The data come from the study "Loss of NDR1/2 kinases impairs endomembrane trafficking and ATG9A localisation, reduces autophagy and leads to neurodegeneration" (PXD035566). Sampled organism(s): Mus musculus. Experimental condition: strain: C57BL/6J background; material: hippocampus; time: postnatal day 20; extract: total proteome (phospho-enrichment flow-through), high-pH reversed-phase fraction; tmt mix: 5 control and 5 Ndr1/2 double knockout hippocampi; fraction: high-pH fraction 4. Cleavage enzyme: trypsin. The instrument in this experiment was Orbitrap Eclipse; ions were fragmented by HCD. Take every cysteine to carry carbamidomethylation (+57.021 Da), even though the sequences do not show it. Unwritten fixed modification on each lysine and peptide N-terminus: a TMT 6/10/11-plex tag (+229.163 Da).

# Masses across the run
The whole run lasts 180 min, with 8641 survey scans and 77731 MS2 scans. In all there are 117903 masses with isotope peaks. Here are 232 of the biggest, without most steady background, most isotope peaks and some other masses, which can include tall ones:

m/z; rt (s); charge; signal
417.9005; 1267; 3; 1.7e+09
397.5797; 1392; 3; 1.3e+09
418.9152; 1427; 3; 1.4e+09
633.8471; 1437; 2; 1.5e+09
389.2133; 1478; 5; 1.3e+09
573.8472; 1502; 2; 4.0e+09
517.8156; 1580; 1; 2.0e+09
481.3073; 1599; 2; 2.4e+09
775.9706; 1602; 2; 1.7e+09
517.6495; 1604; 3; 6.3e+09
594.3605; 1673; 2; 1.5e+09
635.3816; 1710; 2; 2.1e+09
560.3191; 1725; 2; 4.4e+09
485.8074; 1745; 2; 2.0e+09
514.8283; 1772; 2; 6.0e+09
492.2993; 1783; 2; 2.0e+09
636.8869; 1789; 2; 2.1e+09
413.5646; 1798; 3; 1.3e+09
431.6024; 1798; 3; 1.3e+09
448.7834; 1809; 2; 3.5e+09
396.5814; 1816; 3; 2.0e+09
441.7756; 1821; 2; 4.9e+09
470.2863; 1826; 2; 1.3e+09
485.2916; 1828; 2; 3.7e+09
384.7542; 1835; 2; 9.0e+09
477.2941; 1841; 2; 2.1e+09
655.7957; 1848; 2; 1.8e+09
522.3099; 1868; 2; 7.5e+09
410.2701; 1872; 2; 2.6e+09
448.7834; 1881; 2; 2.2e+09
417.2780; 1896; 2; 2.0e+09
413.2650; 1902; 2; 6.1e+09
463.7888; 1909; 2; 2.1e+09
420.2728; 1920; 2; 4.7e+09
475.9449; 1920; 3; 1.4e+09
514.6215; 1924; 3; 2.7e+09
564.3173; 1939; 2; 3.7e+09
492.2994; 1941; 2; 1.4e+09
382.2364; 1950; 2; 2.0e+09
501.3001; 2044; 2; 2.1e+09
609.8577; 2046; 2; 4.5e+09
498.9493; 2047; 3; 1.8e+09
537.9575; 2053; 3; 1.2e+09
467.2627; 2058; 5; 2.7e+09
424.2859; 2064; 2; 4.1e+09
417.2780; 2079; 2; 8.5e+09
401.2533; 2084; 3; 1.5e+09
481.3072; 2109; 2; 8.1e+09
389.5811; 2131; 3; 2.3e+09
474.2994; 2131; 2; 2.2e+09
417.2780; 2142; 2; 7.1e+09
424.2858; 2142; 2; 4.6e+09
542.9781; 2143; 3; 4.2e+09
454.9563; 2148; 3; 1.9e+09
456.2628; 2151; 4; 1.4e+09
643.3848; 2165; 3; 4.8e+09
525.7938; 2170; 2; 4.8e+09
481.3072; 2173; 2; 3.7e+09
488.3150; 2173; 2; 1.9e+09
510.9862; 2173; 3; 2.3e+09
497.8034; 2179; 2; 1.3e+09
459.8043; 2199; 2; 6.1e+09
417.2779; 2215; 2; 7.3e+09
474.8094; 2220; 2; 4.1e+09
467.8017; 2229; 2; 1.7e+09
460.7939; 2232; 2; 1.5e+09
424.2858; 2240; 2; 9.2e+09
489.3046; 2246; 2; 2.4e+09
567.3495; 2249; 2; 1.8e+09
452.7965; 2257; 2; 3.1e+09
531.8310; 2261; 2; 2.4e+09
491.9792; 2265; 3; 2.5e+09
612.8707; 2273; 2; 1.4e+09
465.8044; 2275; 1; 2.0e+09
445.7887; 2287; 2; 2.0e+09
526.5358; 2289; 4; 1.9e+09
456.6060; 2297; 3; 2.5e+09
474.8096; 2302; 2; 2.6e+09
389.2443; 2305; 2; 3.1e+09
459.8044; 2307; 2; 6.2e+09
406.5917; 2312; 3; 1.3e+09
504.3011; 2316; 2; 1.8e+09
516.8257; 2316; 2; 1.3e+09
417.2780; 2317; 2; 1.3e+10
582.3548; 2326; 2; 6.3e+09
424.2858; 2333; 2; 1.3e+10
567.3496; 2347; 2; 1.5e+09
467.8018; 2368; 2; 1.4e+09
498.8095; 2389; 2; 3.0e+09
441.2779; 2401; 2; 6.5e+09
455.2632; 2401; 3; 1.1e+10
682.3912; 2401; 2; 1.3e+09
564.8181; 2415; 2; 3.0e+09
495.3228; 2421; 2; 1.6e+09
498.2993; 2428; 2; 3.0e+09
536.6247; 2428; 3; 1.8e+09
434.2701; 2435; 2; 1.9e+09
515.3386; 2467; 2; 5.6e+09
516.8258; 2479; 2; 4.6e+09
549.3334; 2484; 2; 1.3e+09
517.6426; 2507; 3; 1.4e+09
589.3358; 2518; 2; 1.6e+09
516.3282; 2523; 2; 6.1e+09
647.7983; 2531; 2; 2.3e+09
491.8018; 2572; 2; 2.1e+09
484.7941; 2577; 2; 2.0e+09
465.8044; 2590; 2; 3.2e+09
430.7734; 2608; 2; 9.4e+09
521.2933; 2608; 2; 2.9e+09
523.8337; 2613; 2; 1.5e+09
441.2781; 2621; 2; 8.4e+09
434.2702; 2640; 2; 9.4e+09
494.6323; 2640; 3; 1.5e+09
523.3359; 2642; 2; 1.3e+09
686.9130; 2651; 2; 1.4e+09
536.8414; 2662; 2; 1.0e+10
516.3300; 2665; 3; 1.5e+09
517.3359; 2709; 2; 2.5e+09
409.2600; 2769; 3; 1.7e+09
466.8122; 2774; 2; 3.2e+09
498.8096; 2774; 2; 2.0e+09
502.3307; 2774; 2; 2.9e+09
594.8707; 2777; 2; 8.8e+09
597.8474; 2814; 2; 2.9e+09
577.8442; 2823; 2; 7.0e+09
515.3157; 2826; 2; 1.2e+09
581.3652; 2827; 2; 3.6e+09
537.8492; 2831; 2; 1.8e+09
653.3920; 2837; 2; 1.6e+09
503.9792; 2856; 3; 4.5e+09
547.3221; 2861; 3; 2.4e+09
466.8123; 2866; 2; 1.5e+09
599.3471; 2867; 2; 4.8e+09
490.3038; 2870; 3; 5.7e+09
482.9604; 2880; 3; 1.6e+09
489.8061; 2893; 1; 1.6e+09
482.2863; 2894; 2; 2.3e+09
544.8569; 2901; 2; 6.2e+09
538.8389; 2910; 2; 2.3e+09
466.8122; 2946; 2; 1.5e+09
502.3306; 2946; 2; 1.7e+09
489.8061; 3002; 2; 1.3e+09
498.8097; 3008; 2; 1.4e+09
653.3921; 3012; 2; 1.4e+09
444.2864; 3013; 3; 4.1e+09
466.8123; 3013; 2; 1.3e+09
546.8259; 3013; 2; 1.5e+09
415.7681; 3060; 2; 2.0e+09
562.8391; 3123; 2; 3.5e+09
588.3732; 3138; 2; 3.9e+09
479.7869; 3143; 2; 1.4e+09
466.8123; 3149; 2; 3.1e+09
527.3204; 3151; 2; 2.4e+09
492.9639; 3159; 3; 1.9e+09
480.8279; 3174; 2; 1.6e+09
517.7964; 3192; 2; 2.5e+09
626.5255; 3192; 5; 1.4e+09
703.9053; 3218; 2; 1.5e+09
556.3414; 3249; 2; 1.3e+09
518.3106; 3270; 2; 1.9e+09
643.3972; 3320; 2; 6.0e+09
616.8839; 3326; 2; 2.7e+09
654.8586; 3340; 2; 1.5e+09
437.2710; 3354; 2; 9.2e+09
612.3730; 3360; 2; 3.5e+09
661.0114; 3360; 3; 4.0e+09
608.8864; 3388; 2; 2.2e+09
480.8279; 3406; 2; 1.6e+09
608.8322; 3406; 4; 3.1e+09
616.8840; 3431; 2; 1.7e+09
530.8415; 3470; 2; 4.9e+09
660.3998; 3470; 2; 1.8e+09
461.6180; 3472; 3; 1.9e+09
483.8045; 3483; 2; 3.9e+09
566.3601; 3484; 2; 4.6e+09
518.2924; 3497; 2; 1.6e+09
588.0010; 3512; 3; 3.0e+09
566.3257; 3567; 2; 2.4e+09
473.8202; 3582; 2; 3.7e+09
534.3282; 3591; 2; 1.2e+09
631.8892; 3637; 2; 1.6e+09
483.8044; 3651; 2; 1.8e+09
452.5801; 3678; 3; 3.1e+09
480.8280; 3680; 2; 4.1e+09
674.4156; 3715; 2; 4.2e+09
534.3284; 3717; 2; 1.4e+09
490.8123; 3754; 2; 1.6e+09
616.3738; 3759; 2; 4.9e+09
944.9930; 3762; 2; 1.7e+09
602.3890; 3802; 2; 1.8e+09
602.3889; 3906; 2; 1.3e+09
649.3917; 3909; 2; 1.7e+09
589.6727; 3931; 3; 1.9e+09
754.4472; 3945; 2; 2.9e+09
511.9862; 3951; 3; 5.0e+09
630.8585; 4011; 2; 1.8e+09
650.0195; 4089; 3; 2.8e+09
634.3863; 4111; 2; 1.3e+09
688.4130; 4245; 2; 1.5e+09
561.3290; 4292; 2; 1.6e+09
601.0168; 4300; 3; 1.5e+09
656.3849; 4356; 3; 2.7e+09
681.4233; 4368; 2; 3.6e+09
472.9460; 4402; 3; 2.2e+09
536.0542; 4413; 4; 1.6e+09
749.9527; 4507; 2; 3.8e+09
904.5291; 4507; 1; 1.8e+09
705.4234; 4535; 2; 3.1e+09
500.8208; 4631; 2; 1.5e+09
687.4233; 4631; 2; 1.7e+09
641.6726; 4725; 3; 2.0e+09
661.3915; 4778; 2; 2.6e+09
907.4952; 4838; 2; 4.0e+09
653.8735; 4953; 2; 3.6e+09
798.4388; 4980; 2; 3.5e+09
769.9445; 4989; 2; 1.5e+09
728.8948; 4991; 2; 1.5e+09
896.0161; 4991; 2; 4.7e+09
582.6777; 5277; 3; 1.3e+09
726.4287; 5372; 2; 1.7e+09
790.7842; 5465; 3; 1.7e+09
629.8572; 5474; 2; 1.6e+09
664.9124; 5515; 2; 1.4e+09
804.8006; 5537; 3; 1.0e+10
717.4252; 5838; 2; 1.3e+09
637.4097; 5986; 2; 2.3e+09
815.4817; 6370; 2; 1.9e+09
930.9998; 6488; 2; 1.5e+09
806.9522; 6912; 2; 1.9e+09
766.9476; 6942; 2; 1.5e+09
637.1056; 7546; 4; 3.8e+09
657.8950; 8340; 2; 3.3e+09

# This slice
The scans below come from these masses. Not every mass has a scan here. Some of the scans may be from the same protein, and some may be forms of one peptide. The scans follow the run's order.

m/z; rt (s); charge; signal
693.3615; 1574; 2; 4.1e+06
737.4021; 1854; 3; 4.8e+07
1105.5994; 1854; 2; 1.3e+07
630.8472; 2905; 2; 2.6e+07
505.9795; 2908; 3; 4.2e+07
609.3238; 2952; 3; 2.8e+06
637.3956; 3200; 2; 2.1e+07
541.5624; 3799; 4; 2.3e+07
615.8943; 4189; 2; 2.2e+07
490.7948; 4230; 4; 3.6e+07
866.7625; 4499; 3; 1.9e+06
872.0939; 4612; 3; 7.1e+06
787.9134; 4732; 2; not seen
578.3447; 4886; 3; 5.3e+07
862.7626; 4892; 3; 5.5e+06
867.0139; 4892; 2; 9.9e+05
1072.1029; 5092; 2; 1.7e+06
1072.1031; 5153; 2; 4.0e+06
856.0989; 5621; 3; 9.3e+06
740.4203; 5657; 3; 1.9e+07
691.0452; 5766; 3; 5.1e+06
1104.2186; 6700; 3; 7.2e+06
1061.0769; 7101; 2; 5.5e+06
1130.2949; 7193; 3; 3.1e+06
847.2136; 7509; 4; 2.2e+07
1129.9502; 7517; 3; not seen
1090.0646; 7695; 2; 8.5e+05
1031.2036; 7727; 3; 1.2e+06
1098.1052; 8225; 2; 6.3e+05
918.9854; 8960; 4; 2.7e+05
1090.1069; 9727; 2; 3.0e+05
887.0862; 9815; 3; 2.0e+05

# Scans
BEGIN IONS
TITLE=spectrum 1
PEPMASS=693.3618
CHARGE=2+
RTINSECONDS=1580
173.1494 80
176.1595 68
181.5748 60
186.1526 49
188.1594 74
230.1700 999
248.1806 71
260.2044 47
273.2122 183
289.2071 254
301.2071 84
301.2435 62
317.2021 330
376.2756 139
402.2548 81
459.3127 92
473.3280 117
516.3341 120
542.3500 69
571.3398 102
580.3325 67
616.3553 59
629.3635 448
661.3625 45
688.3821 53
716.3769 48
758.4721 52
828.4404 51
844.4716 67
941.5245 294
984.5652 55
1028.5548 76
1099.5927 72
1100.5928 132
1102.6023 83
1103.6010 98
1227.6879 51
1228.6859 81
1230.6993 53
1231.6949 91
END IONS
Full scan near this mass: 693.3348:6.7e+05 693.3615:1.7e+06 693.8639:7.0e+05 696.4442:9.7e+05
Ion assignments: [(376.28, "y1 +K"), (317.20, "b1 +S"), (716.38, "b6"), (459.31, "y2-64"), (289.21, "a1"), (688.38, "a6"), (661.36, "parent-64(2+)"), (230.17, "intact tag")]
Match: SPGGSTM(+15.99)M(+15.99)K
Certainty: 0.90
Also possible: nothing close
Source protein: Paralemmin-1 (Palm, Q9Z0P4)

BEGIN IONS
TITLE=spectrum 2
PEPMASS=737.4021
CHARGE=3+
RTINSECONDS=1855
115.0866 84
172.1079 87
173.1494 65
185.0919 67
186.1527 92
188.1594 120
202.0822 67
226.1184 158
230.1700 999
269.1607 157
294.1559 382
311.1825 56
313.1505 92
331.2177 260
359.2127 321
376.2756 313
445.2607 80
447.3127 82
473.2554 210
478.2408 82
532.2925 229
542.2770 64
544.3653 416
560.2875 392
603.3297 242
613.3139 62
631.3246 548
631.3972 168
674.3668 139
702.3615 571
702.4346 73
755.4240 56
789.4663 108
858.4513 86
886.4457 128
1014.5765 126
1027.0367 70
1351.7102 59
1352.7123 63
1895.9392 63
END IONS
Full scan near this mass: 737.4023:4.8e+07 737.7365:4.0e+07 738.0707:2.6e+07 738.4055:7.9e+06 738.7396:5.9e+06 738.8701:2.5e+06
Ion assignments: [(376.28, "y1 +K"), (447.31, "y2 +A"), (544.37, "y3 +P"), (631.40, "y4 +S"), (702.43, "y5 +A"), (789.47, "y6 +S"), (1014.58, "y8 +PQ"), (359.21, "b1 +E"), (473.26, "b2 +N"), (560.29, "b3 +S"), (631.32, "b4 +A"), (702.36, "b5 +A"), (886.45, "b7 +PS"), (542.28, "b3-18"), (613.31, "b4-18"), (331.22, "a1"), (445.26, "a2"), (532.29, "a3"), (603.33, "a4"), (674.37, "a5"), (858.45, "a7"), (185.09, "PS internal"), (202.08, "NS internal"), (226.12, "PQ internal"), (311.18, "PGR internal"), (313.15, "PQS internal"), (230.17, "intact tag")]
Match: ENSAAPSPGRPQSASPAK
Certainty: 0.99
Also possible: nothing close
Source protein: Paralemmin-1 (Palm, Q9Z0P4)

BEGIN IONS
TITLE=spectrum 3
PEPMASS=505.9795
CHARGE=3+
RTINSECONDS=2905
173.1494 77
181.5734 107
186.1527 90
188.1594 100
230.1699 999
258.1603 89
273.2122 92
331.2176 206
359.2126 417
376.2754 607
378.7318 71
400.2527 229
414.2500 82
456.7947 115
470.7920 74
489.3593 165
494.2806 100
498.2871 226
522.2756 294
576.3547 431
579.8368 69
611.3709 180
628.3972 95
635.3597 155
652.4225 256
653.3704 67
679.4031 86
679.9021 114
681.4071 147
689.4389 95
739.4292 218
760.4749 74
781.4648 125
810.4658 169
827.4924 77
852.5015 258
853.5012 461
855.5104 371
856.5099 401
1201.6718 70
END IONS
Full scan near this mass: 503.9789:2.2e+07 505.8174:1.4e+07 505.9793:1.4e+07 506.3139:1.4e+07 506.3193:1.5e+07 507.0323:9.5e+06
Ion assignments: [(376.28, "y1 +K"), (576.35, "y3 +AE"), (689.44, "y4 +I"), (760.47, "y5 +A"), (359.21, "b1 +E"), (258.16, "b2(2+) +R"), (628.40, "b3 +L"), (378.73, "b4(2+) +Q"), (827.49, "b5 +A"), (414.25, "b5(2+)"), (470.79, "b6(2+) +I"), (498.29, "b2-17"), (611.37, "b3-17"), (739.43, "b4-17"), (810.47, "b5-17"), (331.22, "a1"), (230.17, "intact tag")]
Match: ERLQAIAEK
Certainty: 0.99
Also possible: nothing close
Source protein: Paralemmin-1 (Palm, Q9Z0P4) (or a close relative)

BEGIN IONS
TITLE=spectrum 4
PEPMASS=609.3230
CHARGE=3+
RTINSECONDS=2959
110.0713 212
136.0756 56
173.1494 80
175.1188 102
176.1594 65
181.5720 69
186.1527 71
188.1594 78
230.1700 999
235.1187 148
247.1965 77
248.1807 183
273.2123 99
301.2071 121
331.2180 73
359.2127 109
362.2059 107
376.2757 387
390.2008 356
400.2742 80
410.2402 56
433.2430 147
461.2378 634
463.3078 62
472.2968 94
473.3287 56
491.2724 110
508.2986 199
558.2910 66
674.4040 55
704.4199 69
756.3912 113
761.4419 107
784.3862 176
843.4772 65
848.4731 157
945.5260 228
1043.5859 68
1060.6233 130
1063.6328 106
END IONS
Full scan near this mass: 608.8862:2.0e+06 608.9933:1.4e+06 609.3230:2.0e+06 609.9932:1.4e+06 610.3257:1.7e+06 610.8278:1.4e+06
Ion assignments: [(175.12, "y1 +R"), (508.30, "y4 +PHV"), (704.42, "y6 +PV"), (761.44, "y7 +G"), (848.47, "y8 +S"), (945.53, "y9 +P"), (390.20, "b1 +C"), (461.24, "b2 +A"), (558.29, "b3 +P"), (784.39, "b5 +PE"), (491.27, "y4-17"), (362.21, "a1"), (433.24, "a2"), (756.39, "a5"), (235.12, "PH internal"), (110.07, "imm(H)"), (230.17, "intact tag")]
Match: CAPPEPPSGPVPHVR
Certainty: 0.99
Also possible: nothing close
Source protein: Apical junction component 1 homolog (Ajm1, A2AJA9)

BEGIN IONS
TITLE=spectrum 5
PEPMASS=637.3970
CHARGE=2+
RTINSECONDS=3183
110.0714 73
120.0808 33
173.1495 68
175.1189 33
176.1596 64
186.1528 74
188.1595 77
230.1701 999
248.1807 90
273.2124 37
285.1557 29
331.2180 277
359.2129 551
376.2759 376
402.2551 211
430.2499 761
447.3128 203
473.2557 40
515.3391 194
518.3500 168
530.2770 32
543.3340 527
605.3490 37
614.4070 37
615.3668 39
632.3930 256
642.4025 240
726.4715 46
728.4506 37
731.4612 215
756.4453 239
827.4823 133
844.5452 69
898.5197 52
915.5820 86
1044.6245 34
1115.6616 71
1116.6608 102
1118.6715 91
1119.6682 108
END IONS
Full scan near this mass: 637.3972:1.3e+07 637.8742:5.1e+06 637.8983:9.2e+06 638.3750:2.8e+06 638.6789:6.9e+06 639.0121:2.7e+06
Ion assignments: [(376.28, "y1 +K"), (447.31, "y2 +A"), (518.35, "y3 +A"), (632.39, "y4 +N"), (731.46, "y5 +V"), (844.55, "y6 +I"), (915.58, "y7 +A"), (359.21, "b1 +E"), (430.25, "b2 +A"), (543.33, "b3 +I"), (642.40, "b4 +V"), (756.45, "b5 +N"), (827.48, "b6 +A"), (898.52, "b7 +A"), (615.37, "y4-17"), (331.22, "a1"), (402.26, "a2"), (515.34, "a3"), (614.41, "a4"), (728.45, "a5"), (285.16, "VNA internal"), (230.17, "intact tag")]
Match: EAIVNAAK
Certainty: 0.99
Also possible: nothing close
Source protein: Copine-5 (Cpne5, Q8JZW4)

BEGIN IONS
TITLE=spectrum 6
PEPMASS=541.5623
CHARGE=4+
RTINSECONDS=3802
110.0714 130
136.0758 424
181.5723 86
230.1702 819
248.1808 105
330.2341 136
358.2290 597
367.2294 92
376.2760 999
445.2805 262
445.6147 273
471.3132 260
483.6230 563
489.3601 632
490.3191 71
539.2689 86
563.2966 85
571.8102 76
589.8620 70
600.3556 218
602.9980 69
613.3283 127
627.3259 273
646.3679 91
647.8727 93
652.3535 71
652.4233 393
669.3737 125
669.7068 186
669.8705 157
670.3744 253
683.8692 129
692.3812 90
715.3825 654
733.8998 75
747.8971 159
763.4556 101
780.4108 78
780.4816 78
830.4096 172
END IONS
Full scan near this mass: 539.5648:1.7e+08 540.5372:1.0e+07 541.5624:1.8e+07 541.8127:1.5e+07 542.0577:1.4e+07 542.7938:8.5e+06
Ion assignments: [(376.28, "y1 +K"), (489.36, "y2 +L"), (652.42, "y3 +Y"), (780.48, "y4 +Q"), (445.28, "y8(3+)"), (483.62, "y9(3+) +D"), (358.23, "b1 +Q"), (471.31, "b2 +L"), (600.36, "b3 +E"), (715.38, "b4 +D"), (830.41, "b5 +D"), (571.81, "b7(2+) +RR"), (692.38, "b9(2+) +QL"), (763.46, "y4-17"), (563.30, "b7-17(2+)"), (627.33, "b8-17(2+)"), (683.87, "b9-17(2+)"), (747.90, "b10-17(2+)"), (330.23, "a1"), (136.08, "imm(Y)"), (230.17, "intact tag"), (445.61, "y8(3+) M+1")]
Match: QLEDDRRQLQYLK
Certainty: 0.99
Also possible: nothing close
Source protein: Paralemmin-1 (Palm, Q9Z0P4)

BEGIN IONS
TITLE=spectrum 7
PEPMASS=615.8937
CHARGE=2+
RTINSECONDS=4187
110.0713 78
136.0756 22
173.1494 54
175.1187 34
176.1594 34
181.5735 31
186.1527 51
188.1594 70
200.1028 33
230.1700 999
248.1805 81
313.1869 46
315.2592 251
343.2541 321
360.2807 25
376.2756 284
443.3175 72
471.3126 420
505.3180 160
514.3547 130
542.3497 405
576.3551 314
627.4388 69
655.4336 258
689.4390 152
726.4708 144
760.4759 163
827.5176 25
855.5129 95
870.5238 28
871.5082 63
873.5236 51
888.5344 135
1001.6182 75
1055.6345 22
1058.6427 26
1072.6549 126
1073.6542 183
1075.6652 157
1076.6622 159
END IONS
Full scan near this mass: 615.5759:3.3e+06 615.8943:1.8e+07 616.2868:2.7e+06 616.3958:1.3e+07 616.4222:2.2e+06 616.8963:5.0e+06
Compared with scan 3, this peptide measures about 285.14 Da lighter. Shared peaks include that scan's y1, y3, y4 and y5. Shifted by that mass: that scan's b3 to 343.25 (b1 here), b5 to 542.35 (b3 here).
Ion assignments: [(376.28, "y1 +K"), (505.32, "y2 +E"), (576.36, "y3 +A"), (689.44, "y4 +I"), (760.48, "y5 +A"), (888.53, "y6 +Q"), (343.25, "b1 +L"), (471.31, "b2 +Q"), (542.35, "b3 +A"), (655.43, "b4 +I"), (726.47, "b5 +A"), (855.51, "b6 +E"), (870.52, "y6-18"), (871.51, "y6-17"), (315.26, "a1"), (443.32, "a2"), (514.35, "a3"), (627.44, "a4"), (827.52, "a6"), (200.10, "QA internal"), (313.19, "QAI internal"), (230.17, "intact tag")]
Match: LQAIAEK
Certainty: 0.95
Also possible: nothing close
Source protein: Paralemmin-1 (Palm, Q9Z0P4) (or a close relative)

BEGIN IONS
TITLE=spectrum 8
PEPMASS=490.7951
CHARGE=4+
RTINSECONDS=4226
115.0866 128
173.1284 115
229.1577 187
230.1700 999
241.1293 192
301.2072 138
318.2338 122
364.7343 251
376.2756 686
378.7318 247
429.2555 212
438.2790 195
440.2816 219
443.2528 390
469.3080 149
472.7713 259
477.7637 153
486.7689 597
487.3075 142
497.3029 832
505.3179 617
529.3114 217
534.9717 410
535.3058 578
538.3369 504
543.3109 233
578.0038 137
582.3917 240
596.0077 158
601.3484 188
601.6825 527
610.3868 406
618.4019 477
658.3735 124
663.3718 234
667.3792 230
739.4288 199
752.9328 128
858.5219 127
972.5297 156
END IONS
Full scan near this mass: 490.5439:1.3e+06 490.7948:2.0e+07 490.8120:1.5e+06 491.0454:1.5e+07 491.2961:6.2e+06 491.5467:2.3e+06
Ion assignments: [(376.28, "y1 +K"), (505.32, "y2 +E"), (618.40, "y3 +L"), (438.28, "y5(2+) +TR"), (538.34, "y7(2+) +SI"), (667.38, "y9(2+) +EE"), (301.21, "b1 +A"), (229.16, "b2(2+) +R"), (378.73, "b5(2+) +GLE"), (443.25, "b6(2+) +E"), (972.53, "b7 +S"), (486.77, "b7(2+)"), (543.31, "b8(2+) +I"), (487.31, "y2-18"), (858.52, "y5-17"), (658.37, "y9-18(2+)"), (440.28, "b2-17"), (497.30, "b3-17"), (610.39, "b4-17"), (739.43, "b5-17"), (477.76, "b7-18(2+)"), (663.37, "b10-17(2+)"), (230.17, "intact tag")]
Match: ARGLEESITRLEK
Certainty: 0.99
Also possible: nothing close
Source protein: Paralemmin-1 (Palm, Q9Z0P4)

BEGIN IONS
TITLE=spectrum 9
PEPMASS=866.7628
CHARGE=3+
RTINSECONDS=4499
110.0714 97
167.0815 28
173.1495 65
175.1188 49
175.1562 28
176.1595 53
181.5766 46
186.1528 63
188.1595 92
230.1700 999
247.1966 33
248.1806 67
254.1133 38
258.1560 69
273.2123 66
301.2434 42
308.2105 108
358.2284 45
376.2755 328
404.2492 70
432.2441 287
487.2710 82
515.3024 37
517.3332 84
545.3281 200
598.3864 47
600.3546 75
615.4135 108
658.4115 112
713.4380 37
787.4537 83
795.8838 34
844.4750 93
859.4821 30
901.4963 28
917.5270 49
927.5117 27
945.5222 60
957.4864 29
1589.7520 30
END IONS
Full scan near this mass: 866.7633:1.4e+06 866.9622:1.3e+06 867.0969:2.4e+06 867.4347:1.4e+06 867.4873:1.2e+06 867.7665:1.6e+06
Ion assignments: [(376.28, "y1 +K"), (432.24, "b1 +W(+15.99)"), (545.33, "b2 +L"), (658.41, "b3 +L"), (787.45, "b4 +E"), (844.48, "b5 +G"), (945.52, "b6 +T"), (615.41, "y3-64"), (859.48, "y5-64"), (1589.75, "y13-64"), (927.51, "b6-18"), (404.25, "a1"), (517.33, "a2"), (917.53, "a6"), (230.17, "intact tag")]
Match: W(+15.99)LLEGTPSSASEGDEDM(+15.99)RK
Certainty: 0.40
Also possible: nothing close
Source protein: Paralemmin-1 (Palm, Q9Z0P4), if the peptide is right

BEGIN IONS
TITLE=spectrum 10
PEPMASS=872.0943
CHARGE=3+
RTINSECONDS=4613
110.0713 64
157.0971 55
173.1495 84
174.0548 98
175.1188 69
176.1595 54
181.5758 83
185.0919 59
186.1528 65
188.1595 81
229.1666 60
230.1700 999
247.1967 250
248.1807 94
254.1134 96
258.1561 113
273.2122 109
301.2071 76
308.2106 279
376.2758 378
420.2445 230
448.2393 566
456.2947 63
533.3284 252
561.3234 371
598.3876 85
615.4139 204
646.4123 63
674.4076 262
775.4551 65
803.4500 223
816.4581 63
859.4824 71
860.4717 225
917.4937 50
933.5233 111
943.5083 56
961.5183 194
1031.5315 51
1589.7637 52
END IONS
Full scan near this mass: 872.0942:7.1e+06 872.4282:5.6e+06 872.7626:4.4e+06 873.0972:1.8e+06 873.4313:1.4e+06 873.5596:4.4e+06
Ion assignments: [(376.28, "y1 +K"), (448.24, "b1 +W(+31.99)"), (561.32, "b2 +L"), (674.41, "b3 +L"), (803.45, "b4 +E"), (860.47, "b5 +G"), (961.52, "b6 +T"), (615.41, "y3-64"), (859.48, "y5-64"), (1031.53, "y7-64"), (1589.76, "y13-64"), (943.51, "b6-18"), (420.24, "a1"), (533.33, "a2"), (646.41, "a3"), (775.46, "a4"), (933.52, "a6"), (157.10, "PS-28 internal"), (185.09, "PS internal"), (230.17, "intact tag")]
Match: W(+31.99)LLEGTPSSASEGDEDM(+15.99)RK
Certainty: 0.40
Also possible: nothing close
Source protein: Paralemmin-1 (Palm, Q9Z0P4), if the peptide is right

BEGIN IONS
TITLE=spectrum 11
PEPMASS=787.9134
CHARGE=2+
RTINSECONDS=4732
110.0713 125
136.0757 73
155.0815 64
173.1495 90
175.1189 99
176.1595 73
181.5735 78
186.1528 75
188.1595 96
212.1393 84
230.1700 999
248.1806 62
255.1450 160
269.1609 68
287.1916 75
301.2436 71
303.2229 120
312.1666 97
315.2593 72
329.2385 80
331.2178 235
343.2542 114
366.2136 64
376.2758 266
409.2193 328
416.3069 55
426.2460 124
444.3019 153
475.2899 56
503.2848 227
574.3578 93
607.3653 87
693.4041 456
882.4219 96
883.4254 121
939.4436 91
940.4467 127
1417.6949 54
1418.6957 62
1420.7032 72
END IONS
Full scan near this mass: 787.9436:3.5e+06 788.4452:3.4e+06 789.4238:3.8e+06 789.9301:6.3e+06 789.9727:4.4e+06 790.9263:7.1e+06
Ion assignments: [(175.12, "y1 +R"), (426.25, "y4 +PGP"), (693.40, "y7 +GPL"), (331.22, "b1 +T"), (444.30, "b2 +L"), (607.37, "b3 +Y"), (882.42, "b5 +CD"), (939.44, "b6 +G"), (255.15, "y2-17"), (312.17, "y3-17"), (409.22, "y4-17"), (303.22, "a1"), (416.31, "a2"), (136.08, "imm(Y)"), (230.17, "intact tag")]
Match: TLYCDGPLPGPR
Certainty: 0.99
Also possible: nothing close
Source protein: Apical junction component 1 homolog (Ajm1, A2AJA9)

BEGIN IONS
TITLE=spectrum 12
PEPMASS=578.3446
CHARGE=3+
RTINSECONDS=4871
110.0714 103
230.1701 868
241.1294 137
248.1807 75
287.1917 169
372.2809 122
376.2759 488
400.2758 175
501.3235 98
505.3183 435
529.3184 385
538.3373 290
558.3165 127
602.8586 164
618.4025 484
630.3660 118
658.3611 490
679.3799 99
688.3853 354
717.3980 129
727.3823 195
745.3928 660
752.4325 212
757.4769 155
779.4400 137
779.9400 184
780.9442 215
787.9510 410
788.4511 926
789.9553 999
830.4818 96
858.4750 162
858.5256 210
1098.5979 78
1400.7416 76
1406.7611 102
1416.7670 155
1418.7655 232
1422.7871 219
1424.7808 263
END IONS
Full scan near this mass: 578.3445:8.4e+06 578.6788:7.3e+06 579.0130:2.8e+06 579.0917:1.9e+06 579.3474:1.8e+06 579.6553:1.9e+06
Relative to scan 8, this peptide measures about 227.14 Da lighter. Recurring here: that scan's y1, y2, y3 and y7(2+). Moved by the same mass: scan 8's b7 to 745.39 (b5 here).
Ion assignments: [(376.28, "y1 +K"), (505.32, "y2 +E"), (618.40, "y3 +L"), (538.34, "y7(2+)"), (602.86, "y8(2+) +E"), (287.19, "b1 +G"), (400.28, "b2 +L"), (529.32, "b3 +E"), (658.36, "b4 +E"), (745.39, "b5 +S"), (858.48, "b6 +I"), (558.32, "b8(2+) +TR"), (679.38, "b10(2+) +LE"), (757.48, "y4-17"), (858.53, "y5-17"), (727.38, "b5-18"), (1098.60, "b8-17"), (372.28, "a2"), (501.32, "a3"), (630.37, "a4"), (717.40, "a5"), (830.48, "a6"), (230.17, "intact tag")]
Match: GLEESITRLEK
Certainty: 0.99
Also possible: nothing close
Source protein: Paralemmin-1 (Palm, Q9Z0P4)

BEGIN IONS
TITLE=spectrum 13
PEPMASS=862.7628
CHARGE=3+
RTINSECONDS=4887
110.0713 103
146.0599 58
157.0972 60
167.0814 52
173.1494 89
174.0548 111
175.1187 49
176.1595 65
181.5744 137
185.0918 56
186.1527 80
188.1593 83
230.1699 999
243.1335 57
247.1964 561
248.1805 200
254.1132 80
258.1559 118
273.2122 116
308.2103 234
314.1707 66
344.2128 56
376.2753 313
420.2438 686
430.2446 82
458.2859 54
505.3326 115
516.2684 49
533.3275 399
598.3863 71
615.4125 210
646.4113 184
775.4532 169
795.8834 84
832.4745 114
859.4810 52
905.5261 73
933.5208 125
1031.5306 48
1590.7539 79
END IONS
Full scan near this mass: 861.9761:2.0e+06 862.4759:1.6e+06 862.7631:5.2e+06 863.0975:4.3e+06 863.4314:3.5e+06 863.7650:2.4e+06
Ion assignments: [(376.28, "y1 +K"), (420.24, "b1 +W(+3.99)"), (533.33, "b2 +L"), (646.41, "b3 +L"), (775.45, "b4 +E"), (832.47, "b5 +G"), (933.52, "b6 +T"), (615.41, "y3-64"), (859.48, "y5-64"), (1031.53, "y7-64"), (505.33, "a2"), (905.53, "a6"), (230.17, "intact tag")]
Match: W(+3.99)LLEGTPSSASEGDEDM(+15.99)RK
Certainty: 0.40
Also possible: nothing close
Source protein: Paralemmin-1 (Palm, Q9Z0P4), if the peptide is right

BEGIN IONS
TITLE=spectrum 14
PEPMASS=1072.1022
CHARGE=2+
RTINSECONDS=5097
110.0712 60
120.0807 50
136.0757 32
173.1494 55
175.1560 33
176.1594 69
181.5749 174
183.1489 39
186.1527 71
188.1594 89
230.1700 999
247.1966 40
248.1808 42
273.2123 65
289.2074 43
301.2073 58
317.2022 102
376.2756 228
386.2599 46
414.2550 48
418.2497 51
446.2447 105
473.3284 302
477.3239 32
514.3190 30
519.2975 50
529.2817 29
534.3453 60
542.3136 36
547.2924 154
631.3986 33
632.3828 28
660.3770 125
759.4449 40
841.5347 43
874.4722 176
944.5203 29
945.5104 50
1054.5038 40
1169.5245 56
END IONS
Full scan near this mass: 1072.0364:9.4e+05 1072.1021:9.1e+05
Ion assignments: [(376.28, "y1 +K"), (473.33, "y2 +P"), (631.40, "y4 +GT"), (841.53, "y6 +PL"), (317.20, "b1 +S"), (446.24, "b2 +E"), (547.29, "b3 +T"), (660.38, "b4 +L"), (759.44, "b5 +V"), (874.47, "b6 +N(+0.98)"), (945.51, "b7 +A"), (529.28, "b3-18"), (289.21, "a1"), (418.25, "a2"), (519.30, "a3"), (632.38, "a4"), (230.17, "intact tag")]
Match: SETLVN(+0.98)AQQTPLGTPK
Certainty: 0.98
Also possible: nothing close
Source protein: Paralemmin-1 (Palm, Q9Z0P4)

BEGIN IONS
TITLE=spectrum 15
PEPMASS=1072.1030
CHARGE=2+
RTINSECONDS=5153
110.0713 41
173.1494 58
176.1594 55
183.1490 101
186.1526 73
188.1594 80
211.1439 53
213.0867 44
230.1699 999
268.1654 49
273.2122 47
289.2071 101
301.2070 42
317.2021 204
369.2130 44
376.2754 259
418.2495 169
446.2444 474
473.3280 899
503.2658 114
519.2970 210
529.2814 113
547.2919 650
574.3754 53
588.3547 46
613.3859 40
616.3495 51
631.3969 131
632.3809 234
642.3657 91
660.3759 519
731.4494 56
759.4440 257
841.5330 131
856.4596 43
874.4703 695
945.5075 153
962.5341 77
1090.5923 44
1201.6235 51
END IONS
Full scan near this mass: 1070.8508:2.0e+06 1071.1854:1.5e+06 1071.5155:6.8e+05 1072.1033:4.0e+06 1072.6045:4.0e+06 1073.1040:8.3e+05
Same precursor as scan 14. Recurring here: scan 14's b4, b5, b6, b7, y1, y2, y4 and y6.
Ion assignments: [(376.28, "y1 +K"), (473.33, "y2 +P"), (574.38, "y3 +T"), (631.40, "y4 +G"), (841.53, "y6 +PL"), (317.20, "b1 +S"), (446.24, "b2 +E"), (547.29, "b3 +T"), (660.38, "b4 +L"), (759.44, "b5 +V"), (874.47, "b6 +N(+0.98)"), (945.51, "b7 +A"), (1201.62, "b9 +QQ"), (613.39, "y4-18"), (529.28, "b3-18"), (642.37, "b4-18"), (856.46, "b6-18"), (289.21, "a1"), (418.25, "a2"), (519.30, "a3"), (632.38, "a4"), (731.45, "a5"), (183.15, "PL-28 internal"), (211.14, "PL internal"), (268.17, "PLG internal"), (369.21, "TPLG internal"), (230.17, "intact tag")]
Match: SETLVN(+0.98)AQQTPLGTPK
Certainty: 0.99
Also possible: nothing close
Source protein: Paralemmin-1 (Palm, Q9Z0P4)

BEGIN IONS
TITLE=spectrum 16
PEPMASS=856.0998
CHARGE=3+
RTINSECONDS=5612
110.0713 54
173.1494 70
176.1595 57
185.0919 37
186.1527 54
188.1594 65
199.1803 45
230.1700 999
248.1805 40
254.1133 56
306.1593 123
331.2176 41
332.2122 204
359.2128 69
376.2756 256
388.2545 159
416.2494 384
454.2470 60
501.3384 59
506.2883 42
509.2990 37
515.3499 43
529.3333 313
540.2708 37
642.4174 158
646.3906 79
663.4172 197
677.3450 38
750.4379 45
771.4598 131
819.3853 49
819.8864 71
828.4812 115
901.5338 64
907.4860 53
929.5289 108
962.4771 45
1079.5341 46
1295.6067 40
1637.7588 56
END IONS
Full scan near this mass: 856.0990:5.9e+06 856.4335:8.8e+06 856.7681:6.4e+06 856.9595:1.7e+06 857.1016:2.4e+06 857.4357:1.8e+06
Ion assignments: [(376.28, "y1 +K"), (663.42, "y3 +MR"), (332.21, "y3(2+)"), (907.49, "y5 +ED"), (454.25, "y5(2+)"), (1079.53, "y7 +GD"), (540.27, "y7(2+)"), (1295.61, "y9 +SE"), (1637.76, "y13"), (819.39, "y13(2+)"), (416.25, "b1 +W"), (529.33, "b2 +L"), (642.42, "b3 +L"), (771.46, "b4 +E"), (828.48, "b5 +G"), (929.53, "b6 +T"), (515.35, "y2-17"), (646.39, "y3-17"), (388.25, "a1"), (501.34, "a2"), (901.53, "a6"), (185.09, "PS internal"), (230.17, "intact tag"), (819.89, "y13(2+) M+1")]
Match: WLLEGTPSSASEGDEDMRK
Certainty: 0.99
Also possible: nothing close
Source protein: Paralemmin-1 (Palm, Q9Z0P4)

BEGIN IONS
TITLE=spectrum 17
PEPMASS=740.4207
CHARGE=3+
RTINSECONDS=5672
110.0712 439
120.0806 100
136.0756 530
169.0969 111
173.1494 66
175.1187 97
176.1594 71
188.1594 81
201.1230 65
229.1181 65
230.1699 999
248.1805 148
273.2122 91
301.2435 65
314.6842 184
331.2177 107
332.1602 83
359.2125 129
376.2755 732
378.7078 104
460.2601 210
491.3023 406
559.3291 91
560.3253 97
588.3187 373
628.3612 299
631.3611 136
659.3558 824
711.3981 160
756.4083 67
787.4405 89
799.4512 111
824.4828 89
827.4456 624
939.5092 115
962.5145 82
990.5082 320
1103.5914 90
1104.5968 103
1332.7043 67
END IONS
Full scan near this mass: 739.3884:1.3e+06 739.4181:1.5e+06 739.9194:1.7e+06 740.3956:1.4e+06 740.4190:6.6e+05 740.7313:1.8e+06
Ion assignments: [(376.28, "y1 +K"), (331.22, "b1 +T"), (460.26, "b2 +E"), (559.33, "b3 +V"), (787.44, "b5 +ID"), (120.08, "imm(F)"), (230.17, "intact tag")]
Match: TEVIDNTLNPDFVRK
Certainty: 0.90
Also possible: nothing close
Source protein: Copine-5 (Cpne5, Q8JZW4) (or a close relative)

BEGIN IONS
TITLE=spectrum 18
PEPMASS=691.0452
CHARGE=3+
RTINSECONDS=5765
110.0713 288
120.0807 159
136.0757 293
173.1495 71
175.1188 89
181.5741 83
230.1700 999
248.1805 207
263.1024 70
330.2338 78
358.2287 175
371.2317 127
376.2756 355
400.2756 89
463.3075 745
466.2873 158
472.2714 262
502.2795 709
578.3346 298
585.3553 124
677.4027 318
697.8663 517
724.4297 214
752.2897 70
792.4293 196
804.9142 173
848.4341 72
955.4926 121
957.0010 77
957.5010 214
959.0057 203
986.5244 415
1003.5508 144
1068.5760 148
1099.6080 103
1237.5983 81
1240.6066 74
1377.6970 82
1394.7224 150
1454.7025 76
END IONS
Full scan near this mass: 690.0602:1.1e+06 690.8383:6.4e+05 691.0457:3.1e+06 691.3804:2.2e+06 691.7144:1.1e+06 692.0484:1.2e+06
Ion assignments: [(376.28, "y1 +K"), (463.31, "y2 +S"), (578.33, "y3 +D"), (677.40, "y4 +V"), (792.43, "y5 +D"), (955.49, "y6 +Y"), (1068.58, "y7 +L"), (358.23, "b1 +Q"), (472.27, "b2 +N"), (585.36, "b3 +L"), (371.23, "b4(2+) +R"), (1003.55, "b6 +FD"), (502.28, "b6(2+)"), (1394.72, "b9 +LYD"), (697.87, "b9(2+)"), (804.91, "b11(2+) +VD"), (848.43, "b12(2+) +S"), (724.43, "b4-17"), (986.52, "b6-17"), (1099.61, "b7-17"), (1377.70, "b9-17"), (330.23, "a1"), (263.10, "FD internal"), (120.08, "imm(F)"), (136.08, "imm(Y)"), (230.17, "intact tag")]
Match: QNLRFDLYDVDSK
Certainty: 0.99
Also possible: nothing close
Source protein: Copine-5 (Cpne5, Q8JZW4)

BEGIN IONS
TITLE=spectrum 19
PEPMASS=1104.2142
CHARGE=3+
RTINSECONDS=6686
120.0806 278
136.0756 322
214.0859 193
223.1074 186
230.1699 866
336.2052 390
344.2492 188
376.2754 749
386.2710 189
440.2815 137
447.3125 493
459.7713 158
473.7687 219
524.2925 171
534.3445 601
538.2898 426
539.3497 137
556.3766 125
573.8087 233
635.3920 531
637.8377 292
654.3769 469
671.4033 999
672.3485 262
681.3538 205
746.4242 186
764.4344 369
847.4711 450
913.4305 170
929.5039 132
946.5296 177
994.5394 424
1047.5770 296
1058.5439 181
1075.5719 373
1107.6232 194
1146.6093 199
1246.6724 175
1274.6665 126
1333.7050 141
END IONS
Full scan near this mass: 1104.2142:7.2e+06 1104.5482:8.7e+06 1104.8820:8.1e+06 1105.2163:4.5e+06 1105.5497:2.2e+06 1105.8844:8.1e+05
Ion assignments: [(376.28, "y1 +K"), (447.31, "y2 +A"), (534.34, "y3 +S"), (635.39, "y4 +T"), (764.43, "y5 +E"), (1058.54, "y7 +FM(+15.99)"), (386.27, "b1 +R"), (556.38, "b3 +AV"), (671.40, "b4 +D"), (336.21, "b4(2+)"), (946.53, "b6 +FQ"), (473.77, "b6(2+)"), (1075.57, "b7 +E"), (538.29, "b7(2+)"), (1146.61, "b8 +A"), (573.81, "b8(2+)"), (1274.67, "b9 +Q"), (637.84, "b9(2+)"), (681.35, "b10(2+) +S"), (913.43, "b14(2+)"), (746.42, "y5-18"), (847.47, "y6-64"), (994.54, "y7-64"), (1107.62, "y8-64"), (440.28, "b2-17"), (539.35, "b3-17"), (654.38, "b4-17"), (929.50, "b6-17"), (672.35, "b10-18(2+)"), (1047.58, "a7"), (1246.67, "a9"), (120.08, "imm(F)"), (136.08, "imm(Y)"), (230.17, "intact tag")]
Match: RAVDFQEAQSYADDNSLLFM(+15.99)ETSAK
Certainty: 0.99
Also possible: nothing close
Source protein: Ras-related protein Rab-5A (Rab5a, Q9CQD1)

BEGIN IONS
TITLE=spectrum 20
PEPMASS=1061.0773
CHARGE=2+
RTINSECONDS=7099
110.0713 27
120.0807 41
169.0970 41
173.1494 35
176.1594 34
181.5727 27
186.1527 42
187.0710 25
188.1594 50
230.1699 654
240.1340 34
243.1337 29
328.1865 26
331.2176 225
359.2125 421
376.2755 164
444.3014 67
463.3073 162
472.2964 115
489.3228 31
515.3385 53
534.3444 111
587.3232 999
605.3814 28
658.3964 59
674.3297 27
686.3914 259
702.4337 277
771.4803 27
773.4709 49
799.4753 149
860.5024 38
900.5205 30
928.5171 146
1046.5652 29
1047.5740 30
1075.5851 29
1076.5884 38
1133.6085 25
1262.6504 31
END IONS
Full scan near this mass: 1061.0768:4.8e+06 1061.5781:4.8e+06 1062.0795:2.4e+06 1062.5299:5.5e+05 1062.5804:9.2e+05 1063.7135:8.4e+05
Ion assignments: [(376.28, "y1 +K"), (463.31, "y2 +S"), (534.34, "y3 +A"), (605.38, "y4 +A"), (702.43, "y5 +P"), (773.47, "y6 +A"), (860.50, "y7 +S"), (1046.57, "y9 +GE"), (359.21, "b1 +E"), (472.30, "b2 +I"), (587.32, "b3 +D"), (686.39, "b4 +V"), (799.48, "b5 +L"), (928.52, "b6 +E"), (1075.59, "b7 +F"), (331.22, "a1"), (444.30, "a2"), (658.40, "a4"), (771.48, "a5"), (900.52, "a6"), (169.10, "AP internal"), (187.07, "GE internal"), (240.13, "APA internal"), (243.13, "LE internal"), (328.19, "IDV internal"), (120.08, "imm(F)"), (230.17, "intact tag"), (1047.57, "y9 M+1"), (1076.59, "b7 M+1")]
Match: EIDVLEFGESAPAASK
Certainty: 0.99
Also possible: nothing close
Source protein: Paralemmin-1 (Palm, Q9Z0P4)

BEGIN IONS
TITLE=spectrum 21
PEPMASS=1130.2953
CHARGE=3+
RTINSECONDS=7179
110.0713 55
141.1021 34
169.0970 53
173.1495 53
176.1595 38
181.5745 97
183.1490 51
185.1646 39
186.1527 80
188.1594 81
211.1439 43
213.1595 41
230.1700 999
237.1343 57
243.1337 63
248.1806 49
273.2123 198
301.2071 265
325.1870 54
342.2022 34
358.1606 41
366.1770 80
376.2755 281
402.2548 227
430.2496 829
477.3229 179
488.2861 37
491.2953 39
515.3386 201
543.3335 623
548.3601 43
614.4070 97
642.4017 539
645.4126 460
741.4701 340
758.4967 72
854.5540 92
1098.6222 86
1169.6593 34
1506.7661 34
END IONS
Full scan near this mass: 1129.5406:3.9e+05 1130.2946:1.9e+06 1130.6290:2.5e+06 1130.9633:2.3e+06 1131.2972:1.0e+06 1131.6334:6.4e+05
Ion assignments: [(376.28, "y1 +K"), (477.32, "y2 +T"), (548.36, "y3 +A"), (645.41, "y4 +P"), (758.50, "y5 +L"), (301.21, "b1 +A"), (430.25, "b2 +E"), (543.33, "b3 +L"), (642.40, "b4 +V"), (741.47, "b5 +V"), (854.55, "b6 +I"), (1098.62, "b8 +ED"), (1169.66, "b9 +A"), (273.21, "a1"), (402.25, "a2"), (515.34, "a3"), (614.41, "a4"), (141.10, "PA-28 internal"), (169.10, "PA internal"), (183.15, "PL-28 internal"), (185.16, "LV-28 internal"), (211.14, "PL internal"), (213.16, "LV internal"), (243.13, "EL internal"), (325.19, "PLN internal"), (342.20, "ELV internal"), (358.16, "IED internal"), (230.17, "intact tag")]
Match: AELVVIEDAATPREPAPLNGSAAELPATK
Certainty: 0.90
Also possible: nothing close
Source protein: Paralemmin-1 (Palm, Q9Z0P4)

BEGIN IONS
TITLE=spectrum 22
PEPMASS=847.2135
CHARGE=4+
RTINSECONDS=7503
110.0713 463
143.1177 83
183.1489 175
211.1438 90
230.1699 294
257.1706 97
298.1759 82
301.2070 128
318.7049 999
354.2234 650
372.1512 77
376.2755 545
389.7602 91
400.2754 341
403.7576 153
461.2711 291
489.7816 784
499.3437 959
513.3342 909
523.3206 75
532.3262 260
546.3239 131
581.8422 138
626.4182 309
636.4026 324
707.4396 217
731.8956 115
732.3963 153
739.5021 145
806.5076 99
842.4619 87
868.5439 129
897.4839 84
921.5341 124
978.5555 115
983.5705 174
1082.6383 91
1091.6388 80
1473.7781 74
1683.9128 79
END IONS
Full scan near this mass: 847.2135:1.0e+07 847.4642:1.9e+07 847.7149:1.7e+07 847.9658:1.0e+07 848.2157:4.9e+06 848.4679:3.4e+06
Ion assignments: [(376.28, "y1 +K"), (513.33, "y2 +H"), (257.17, "y2(2+)"), (626.42, "y3 +I"), (739.50, "y4 +L"), (868.54, "y5 +E"), (983.57, "y6 +D"), (1082.64, "y7 +V"), (301.21, "b1 +A"), (400.28, "b2 +V"), (499.34, "b3 +V"), (636.40, "b4 +H"), (318.70, "b4(2+)"), (707.44, "b5 +A"), (354.22, "b5(2+)"), (806.51, "b6 +V"), (403.76, "b6(2+)"), (921.53, "b7 +D"), (461.27, "b7(2+)"), (978.56, "b8 +G"), (489.78, "b8(2+)"), (1091.64, "b9 +I"), (546.32, "b9(2+)"), (581.84, "b10(2+) +A"), (731.90, "b13(2+) +ENG"), (897.48, "y14-17(2+)"), (183.15, "PL-28 internal"), (211.14, "PL internal"), (298.18, "PLS internal"), (372.15, "AENG internal"), (110.07, "imm(H)"), (230.17, "intact tag"), (732.40, "b13(2+) M+1")]
Match: AVVHAVDGIAENGIQPLSSSEVDELIHK
Certainty: 0.99
Also possible: nothing close
Source protein: a variant or close relative of Paralemmin-1 (Palm, Q9Z0P4)

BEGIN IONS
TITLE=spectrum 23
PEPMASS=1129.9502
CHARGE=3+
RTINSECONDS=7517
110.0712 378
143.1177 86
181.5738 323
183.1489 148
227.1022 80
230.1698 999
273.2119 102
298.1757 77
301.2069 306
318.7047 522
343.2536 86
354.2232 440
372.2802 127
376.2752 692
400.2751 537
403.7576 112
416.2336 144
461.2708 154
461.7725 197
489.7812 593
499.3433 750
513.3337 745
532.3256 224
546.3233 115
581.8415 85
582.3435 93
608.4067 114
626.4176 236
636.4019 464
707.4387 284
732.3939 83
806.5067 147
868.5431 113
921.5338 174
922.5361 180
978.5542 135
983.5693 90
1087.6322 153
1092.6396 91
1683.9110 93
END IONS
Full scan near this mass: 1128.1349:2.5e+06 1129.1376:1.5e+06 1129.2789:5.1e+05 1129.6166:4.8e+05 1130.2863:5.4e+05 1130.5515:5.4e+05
Ion assignments: [(376.28, "y1 +K"), (513.33, "y2 +H"), (626.42, "y3 +I"), (868.54, "y5 +EL"), (983.57, "y6 +D"), (301.21, "b1 +A"), (400.28, "b2 +V"), (499.34, "b3 +V"), (636.40, "b4 +H"), (318.70, "b4(2+)"), (707.44, "b5 +A"), (354.22, "b5(2+)"), (806.51, "b6 +V"), (403.76, "b6(2+)"), (921.53, "b7 +D"), (461.27, "b7(2+)"), (978.55, "b8 +G"), (489.78, "b8(2+)"), (546.32, "b9(2+) +I"), (581.84, "b10(2+) +A"), (608.41, "y3-18"), (273.21, "a1"), (372.28, "a2"), (298.18, "PLS internal"), (110.07, "imm(H)"), (230.17, "intact tag"), (461.77, "b7(2+) M+1"), (582.34, "b10(2+) M+1"), (922.54, "b7 M+1")]
Match: AVVHAVDGIAENGIQPLSSSEVDELIHK with an M+2 precursor
Certainty: 0.80
Also possible: AVVHAVDGIAEN(+0.98)GIQPLSSSEVDELIHK with an M+1 precursor (prob. 0.20)
A deamidated peptide is hard to tell from a heavier isotope of the unmodified one.
Source protein: a variant or close relative of Paralemmin-1 (Palm, Q9Z0P4)

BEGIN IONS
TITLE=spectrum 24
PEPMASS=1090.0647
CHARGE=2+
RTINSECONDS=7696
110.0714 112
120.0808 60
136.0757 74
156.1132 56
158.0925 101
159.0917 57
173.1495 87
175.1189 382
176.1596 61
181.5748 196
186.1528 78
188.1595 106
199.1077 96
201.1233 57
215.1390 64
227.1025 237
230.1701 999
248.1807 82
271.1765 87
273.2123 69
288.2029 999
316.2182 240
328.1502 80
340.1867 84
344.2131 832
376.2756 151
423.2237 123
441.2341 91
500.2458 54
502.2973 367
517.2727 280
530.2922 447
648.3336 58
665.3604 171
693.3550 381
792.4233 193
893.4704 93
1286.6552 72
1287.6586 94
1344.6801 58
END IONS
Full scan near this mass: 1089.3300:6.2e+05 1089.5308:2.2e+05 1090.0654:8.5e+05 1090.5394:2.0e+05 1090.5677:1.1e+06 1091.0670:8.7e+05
Ion assignments: [(175.12, "y1 +R"), (288.20, "y2 +L"), (517.27, "y4 +ND"), (1286.66, "y11"), (344.21, "b1 +N"), (530.29, "b2 +W"), (693.36, "b3 +Y"), (792.42, "b4 +V"), (893.47, "b5 +T"), (158.09, "y1-17"), (271.18, "y2-17"), (500.25, "y4-17"), (316.22, "a1"), (502.30, "a2"), (665.36, "a3"), (199.11, "TP internal"), (201.12, "VT internal"), (215.14, "IT internal"), (227.10, "PE internal"), (328.15, "TPE internal"), (340.19, "PEI internal"), (441.23, "TPEI internal"), (136.08, "imm(Y)"), (159.09, "imm(W)"), (230.17, "intact tag"), (1287.66, "y11 M+1")]
Match: NWYVTPEITITDNDLR
Certainty: 0.99
Also possible: nothing close
Source protein: Apical junction component 1 homolog (Ajm1, A2AJA9)

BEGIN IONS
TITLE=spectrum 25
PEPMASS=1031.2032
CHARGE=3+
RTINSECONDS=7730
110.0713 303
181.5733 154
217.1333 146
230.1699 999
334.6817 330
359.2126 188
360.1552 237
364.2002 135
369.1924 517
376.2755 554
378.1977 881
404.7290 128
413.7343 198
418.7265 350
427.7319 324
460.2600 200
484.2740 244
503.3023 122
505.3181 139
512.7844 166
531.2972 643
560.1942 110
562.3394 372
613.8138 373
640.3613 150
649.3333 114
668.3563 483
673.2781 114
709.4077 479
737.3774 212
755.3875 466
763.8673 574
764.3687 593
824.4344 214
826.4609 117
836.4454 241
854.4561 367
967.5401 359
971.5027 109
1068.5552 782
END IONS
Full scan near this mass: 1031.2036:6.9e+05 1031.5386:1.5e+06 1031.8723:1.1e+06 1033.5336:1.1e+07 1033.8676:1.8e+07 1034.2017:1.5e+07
Ion assignments: [(376.28, "y1 +K"), (505.32, "y2 +E"), (562.34, "y3 +G"), (709.41, "y4 +F"), (824.43, "y5 +D"), (971.50, "y6 +F"), (1068.56, "y7 +P"), (359.21, "b1 +E"), (460.26, "b2 +T"), (531.30, "b3 +A"), (668.36, "b4 +H"), (334.68, "b4(2+)"), (755.39, "b5 +S"), (378.20, "b5(2+)"), (854.46, "b6 +V"), (427.73, "b6(2+)"), (967.54, "b7 +L"), (484.27, "b7(2+)"), (512.78, "b8(2+) +G"), (613.81, "b10(2+) +SD"), (649.33, "b11(2+) +A"), (763.87, "b13(2+) +ND"), (737.38, "b5-18"), (369.19, "b5-18(2+)"), (836.45, "b6-18"), (418.73, "b6-18(2+)"), (503.30, "a3"), (640.36, "a4"), (826.46, "a6"), (360.16, "PFD internal"), (110.07, "imm(H)"), (230.17, "intact tag"), (764.37, "b13(2+) M+1")]
Match: ETAHSVLGSDANDVVVTVPFDFGEK
Certainty: 0.99
Also possible: nothing close
Source protein: Heat shock 70 kDa protein 14 (Hspa14, Q99M31)

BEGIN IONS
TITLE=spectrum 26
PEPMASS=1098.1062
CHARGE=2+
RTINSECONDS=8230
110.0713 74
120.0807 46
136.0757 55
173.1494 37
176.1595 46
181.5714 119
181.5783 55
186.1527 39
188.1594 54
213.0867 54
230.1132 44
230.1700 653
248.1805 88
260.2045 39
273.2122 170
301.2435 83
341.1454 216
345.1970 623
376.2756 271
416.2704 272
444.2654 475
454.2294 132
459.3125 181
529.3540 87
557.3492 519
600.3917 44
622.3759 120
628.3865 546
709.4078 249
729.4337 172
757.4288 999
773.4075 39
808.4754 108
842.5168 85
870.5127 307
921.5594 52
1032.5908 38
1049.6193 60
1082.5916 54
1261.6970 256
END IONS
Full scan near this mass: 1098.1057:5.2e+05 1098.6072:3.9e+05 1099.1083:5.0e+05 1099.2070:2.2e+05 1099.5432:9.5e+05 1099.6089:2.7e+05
Ion assignments: [(376.28, "y1 +K"), (773.41, "y4 +SYM(+15.99)"), (345.20, "b1 +D"), (444.27, "b2 +V"), (557.35, "b3 +L"), (628.39, "b4 +A"), (757.43, "b5 +E"), (870.51, "b6 +I"), (1082.59, "b8 +PD"), (459.31, "y2-64"), (622.38, "y3-64"), (709.41, "y4-64"), (808.48, "y5-64"), (921.56, "y6-64"), (1049.62, "y7-64"), (1261.70, "y9-64"), (416.27, "a2"), (529.35, "a3"), (600.39, "a4"), (729.43, "a5"), (842.52, "a6"), (213.09, "PD internal"), (341.15, "PDQ internal"), (454.23, "IPDQ internal"), (136.08, "imm(Y)"), (230.17, "intact tag")]
Match: DVLAEIPDQLVSYM(+15.99)K
Certainty: 0.99
Also possible: nothing close
Source protein: Copine-5 (Cpne5, Q8JZW4)

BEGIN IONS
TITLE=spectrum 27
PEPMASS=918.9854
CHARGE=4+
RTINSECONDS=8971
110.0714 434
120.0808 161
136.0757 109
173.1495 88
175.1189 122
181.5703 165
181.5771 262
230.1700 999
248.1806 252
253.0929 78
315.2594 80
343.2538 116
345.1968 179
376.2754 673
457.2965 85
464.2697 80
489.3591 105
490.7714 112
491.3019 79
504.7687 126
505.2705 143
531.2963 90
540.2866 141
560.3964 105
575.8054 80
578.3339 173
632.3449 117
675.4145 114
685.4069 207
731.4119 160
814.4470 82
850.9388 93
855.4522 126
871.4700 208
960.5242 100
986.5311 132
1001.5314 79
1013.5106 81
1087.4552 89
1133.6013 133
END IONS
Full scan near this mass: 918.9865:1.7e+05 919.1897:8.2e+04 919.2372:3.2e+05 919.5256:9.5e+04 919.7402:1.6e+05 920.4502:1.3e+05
Ion assignments: [(376.28, "y1 +K"), (491.30, "y2 +D"), (578.33, "y3 +S"), (457.30, "b2 +NL"), (685.41, "b4 +ID"), (814.45, "b5 +E"), (871.47, "b6 +G"), (504.77, "b7(2+) +H"), (540.29, "b8(2+) +A"), (575.81, "b9(2+) +A"), (110.07, "imm(H)"), (230.17, "intact tag"), (505.27, "b7(2+) M+1")]
Match: NLIDEGHAATQLVNQLHDAIIENENLSDK
Certainty: 0.90
Also possible: nothing close
Source protein: Replication factor C subunit 4 (Rfc4, Q99J62)

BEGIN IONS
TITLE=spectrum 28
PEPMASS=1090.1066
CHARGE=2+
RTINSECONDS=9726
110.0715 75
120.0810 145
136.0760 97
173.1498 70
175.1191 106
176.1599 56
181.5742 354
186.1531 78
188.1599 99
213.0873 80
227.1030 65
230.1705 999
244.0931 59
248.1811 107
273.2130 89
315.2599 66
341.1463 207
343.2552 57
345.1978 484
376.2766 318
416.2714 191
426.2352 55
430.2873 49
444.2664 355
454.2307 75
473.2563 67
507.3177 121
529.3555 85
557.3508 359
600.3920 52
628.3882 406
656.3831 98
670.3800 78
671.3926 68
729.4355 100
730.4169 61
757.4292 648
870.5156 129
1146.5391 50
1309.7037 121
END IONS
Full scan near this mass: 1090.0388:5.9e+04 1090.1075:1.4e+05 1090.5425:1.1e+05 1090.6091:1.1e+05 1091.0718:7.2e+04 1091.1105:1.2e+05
Compared with scan 26, this peptide measures about 16.00 Da lighter. Shared peaks include that scan's b1, b2, b3, b4, b5, b6 and y1.
Ion assignments: [(376.28, "y1 +K"), (507.32, "y2 +M"), (670.38, "y3 +Y"), (1309.70, "y9"), (345.20, "b1 +D"), (444.27, "b2 +V"), (557.35, "b3 +L"), (628.39, "b4 +A"), (757.43, "b5 +E"), (870.52, "b6 +I"), (416.27, "a2"), (529.36, "a3"), (600.39, "a4"), (729.44, "a5"), (213.09, "PD internal"), (244.09, "DQ internal"), (341.15, "PDQ internal"), (454.23, "IPDQ internal"), (136.08, "imm(Y)"), (230.17, "intact tag")]
Match: DVLAEIPDQLVSYMK
Certainty: 0.99
Also possible: nothing close
Source protein: Copine-5 (Cpne5, Q8JZW4)

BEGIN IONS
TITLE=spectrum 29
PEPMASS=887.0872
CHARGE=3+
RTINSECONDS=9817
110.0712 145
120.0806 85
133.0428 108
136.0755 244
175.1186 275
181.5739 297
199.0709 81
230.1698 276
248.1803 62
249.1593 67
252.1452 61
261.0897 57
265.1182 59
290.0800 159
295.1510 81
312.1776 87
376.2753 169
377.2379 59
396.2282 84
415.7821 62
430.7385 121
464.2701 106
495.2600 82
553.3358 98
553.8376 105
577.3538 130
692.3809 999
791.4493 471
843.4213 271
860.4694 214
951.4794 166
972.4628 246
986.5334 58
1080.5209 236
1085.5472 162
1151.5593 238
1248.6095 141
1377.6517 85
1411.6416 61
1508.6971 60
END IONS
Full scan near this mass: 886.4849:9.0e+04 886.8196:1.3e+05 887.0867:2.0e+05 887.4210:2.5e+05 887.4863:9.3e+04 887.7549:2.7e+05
Ion assignments: [(175.12, "y1 +R"), (312.18, "y2 +H"), (843.42, "y7"), (972.46, "y8 +E"), (1085.55, "y9 +L"), (1248.61, "y10 +Y"), (1377.65, "y11 +E"), (1508.70, "y12 +M"), (377.24, "b1 +F"), (464.27, "b2 +S"), (577.35, "b3 +L"), (692.38, "b4 +D"), (791.45, "b5 +V"), (951.48, "b6 +C"), (1080.52, "b7 +E"), (1151.56, "b8 +A"), (1411.64, "b10 +ME"), (295.15, "y2-17"), (261.09, "ME internal"), (290.08, "CE internal"), (110.07, "imm(H)"), (120.08, "imm(F)"), (133.04, "imm(C(cam))"), (136.08, "imm(Y)"), (230.17, "intact tag")]
Match: FSLDVCEAMEYLEGNNFVHR
Certainty: 0.99
Also possible: nothing close
Source protein: Tyrosine-protein kinase CSK (Csk, P41241)

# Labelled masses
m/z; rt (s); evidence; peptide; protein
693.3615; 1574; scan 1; SPGGSTM(+15.99)M(+15.99)K; Palm
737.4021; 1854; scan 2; ENSAAPSPGRPQSASPAK; Palm
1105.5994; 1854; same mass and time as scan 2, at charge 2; ENSAAPSPGRPQSASPAK; Palm
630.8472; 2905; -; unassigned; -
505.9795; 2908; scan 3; ERLQAIAEK; Palm (or a close relative)
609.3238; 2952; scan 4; CAPPEPPSGPVPHVR; Ajm1
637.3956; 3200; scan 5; EAIVNAAK; Cpne5
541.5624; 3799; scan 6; QLEDDRRQLQYLK; Palm
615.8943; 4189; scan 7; LQAIAEK; Palm (or a close relative)
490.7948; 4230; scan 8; ARGLEESITRLEK; Palm
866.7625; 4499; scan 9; W(+15.99)LLEGTPSSASEGDEDM(+15.99)RK (only a guess); Palm, if the peptide is right
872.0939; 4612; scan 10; W(+31.99)LLEGTPSSASEGDEDM(+15.99)RK (only a guess); Palm, if the peptide is right
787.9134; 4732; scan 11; TLYCDGPLPGPR; Ajm1
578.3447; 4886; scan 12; GLEESITRLEK; Palm
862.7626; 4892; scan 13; W(+3.99)LLEGTPSSASEGDEDM(+15.99)RK (only a guess); Palm, if the peptide is right
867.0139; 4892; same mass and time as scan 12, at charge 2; GLEESITRLEK; Palm
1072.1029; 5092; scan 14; SETLVN(+0.98)AQQTPLGTPK; Palm
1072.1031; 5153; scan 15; SETLVN(+0.98)AQQTPLGTPK; Palm
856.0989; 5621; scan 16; WLLEGTPSSASEGDEDMRK; Palm
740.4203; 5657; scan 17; TEVIDNTLNPDFVRK; Cpne5 (or a close relative)
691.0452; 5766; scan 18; QNLRFDLYDVDSK; Cpne5
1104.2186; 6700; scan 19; RAVDFQEAQSYADDNSLLFM(+15.99)ETSAK; Rab5a
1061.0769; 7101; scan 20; EIDVLEFGESAPAASK; Palm
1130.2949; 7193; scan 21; AELVVIEDAATPREPAPLNGSAAELPATK; Palm
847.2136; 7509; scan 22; AVVHAVDGIAENGIQPLSSSEVDELIHK; a variant or close relative of Palm
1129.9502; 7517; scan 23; AVVHAVDGIAENGIQPLSSSEVDELIHK with an M+2 precursor (uncertain); a variant or close relative of Palm
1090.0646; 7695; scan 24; NWYVTPEITITDNDLR; Ajm1
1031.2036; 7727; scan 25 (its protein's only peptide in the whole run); ETAHSVLGSDANDVVVTVPFDFGEK; Hspa14 (rests on one peptide)
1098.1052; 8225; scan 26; DVLAEIPDQLVSYM(+15.99)K; Cpne5
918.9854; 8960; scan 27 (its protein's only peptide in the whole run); NLIDEGHAATQLVNQLHDAIIENENLSDK; Rfc4 (rests on one peptide)
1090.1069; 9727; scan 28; DVLAEIPDQLVSYMK; Cpne5
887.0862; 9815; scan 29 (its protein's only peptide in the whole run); FSLDVCEAMEYLEGNNFVHR; Csk (rests on one peptide)

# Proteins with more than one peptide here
- Scans 1, 2, 3, 6, 7, 8, 12, 14, 15, 16, 20, 21, 22 and 23: 12 peptides of Paralemmin-1 (Palm, Q9Z0P4) or of its close relatives. Scans 9, 10 and 13 may belong here too.
- Scans 4, 11 and 24: 3 peptides of Apical junction component 1 homolog (Ajm1, A2AJA9). These scans cover residues 171-185, 251-262 and 526-541 of its 974 residues.
- Scans 5, 17, 18, 26 and 28: 4 peptides of Copine-5 (Cpne5, Q8JZW4). These scans cover residues 65-79, 90-102, 473-480 and 545-559 of its 593 residues. 1 of the peptides could also come from a close relative.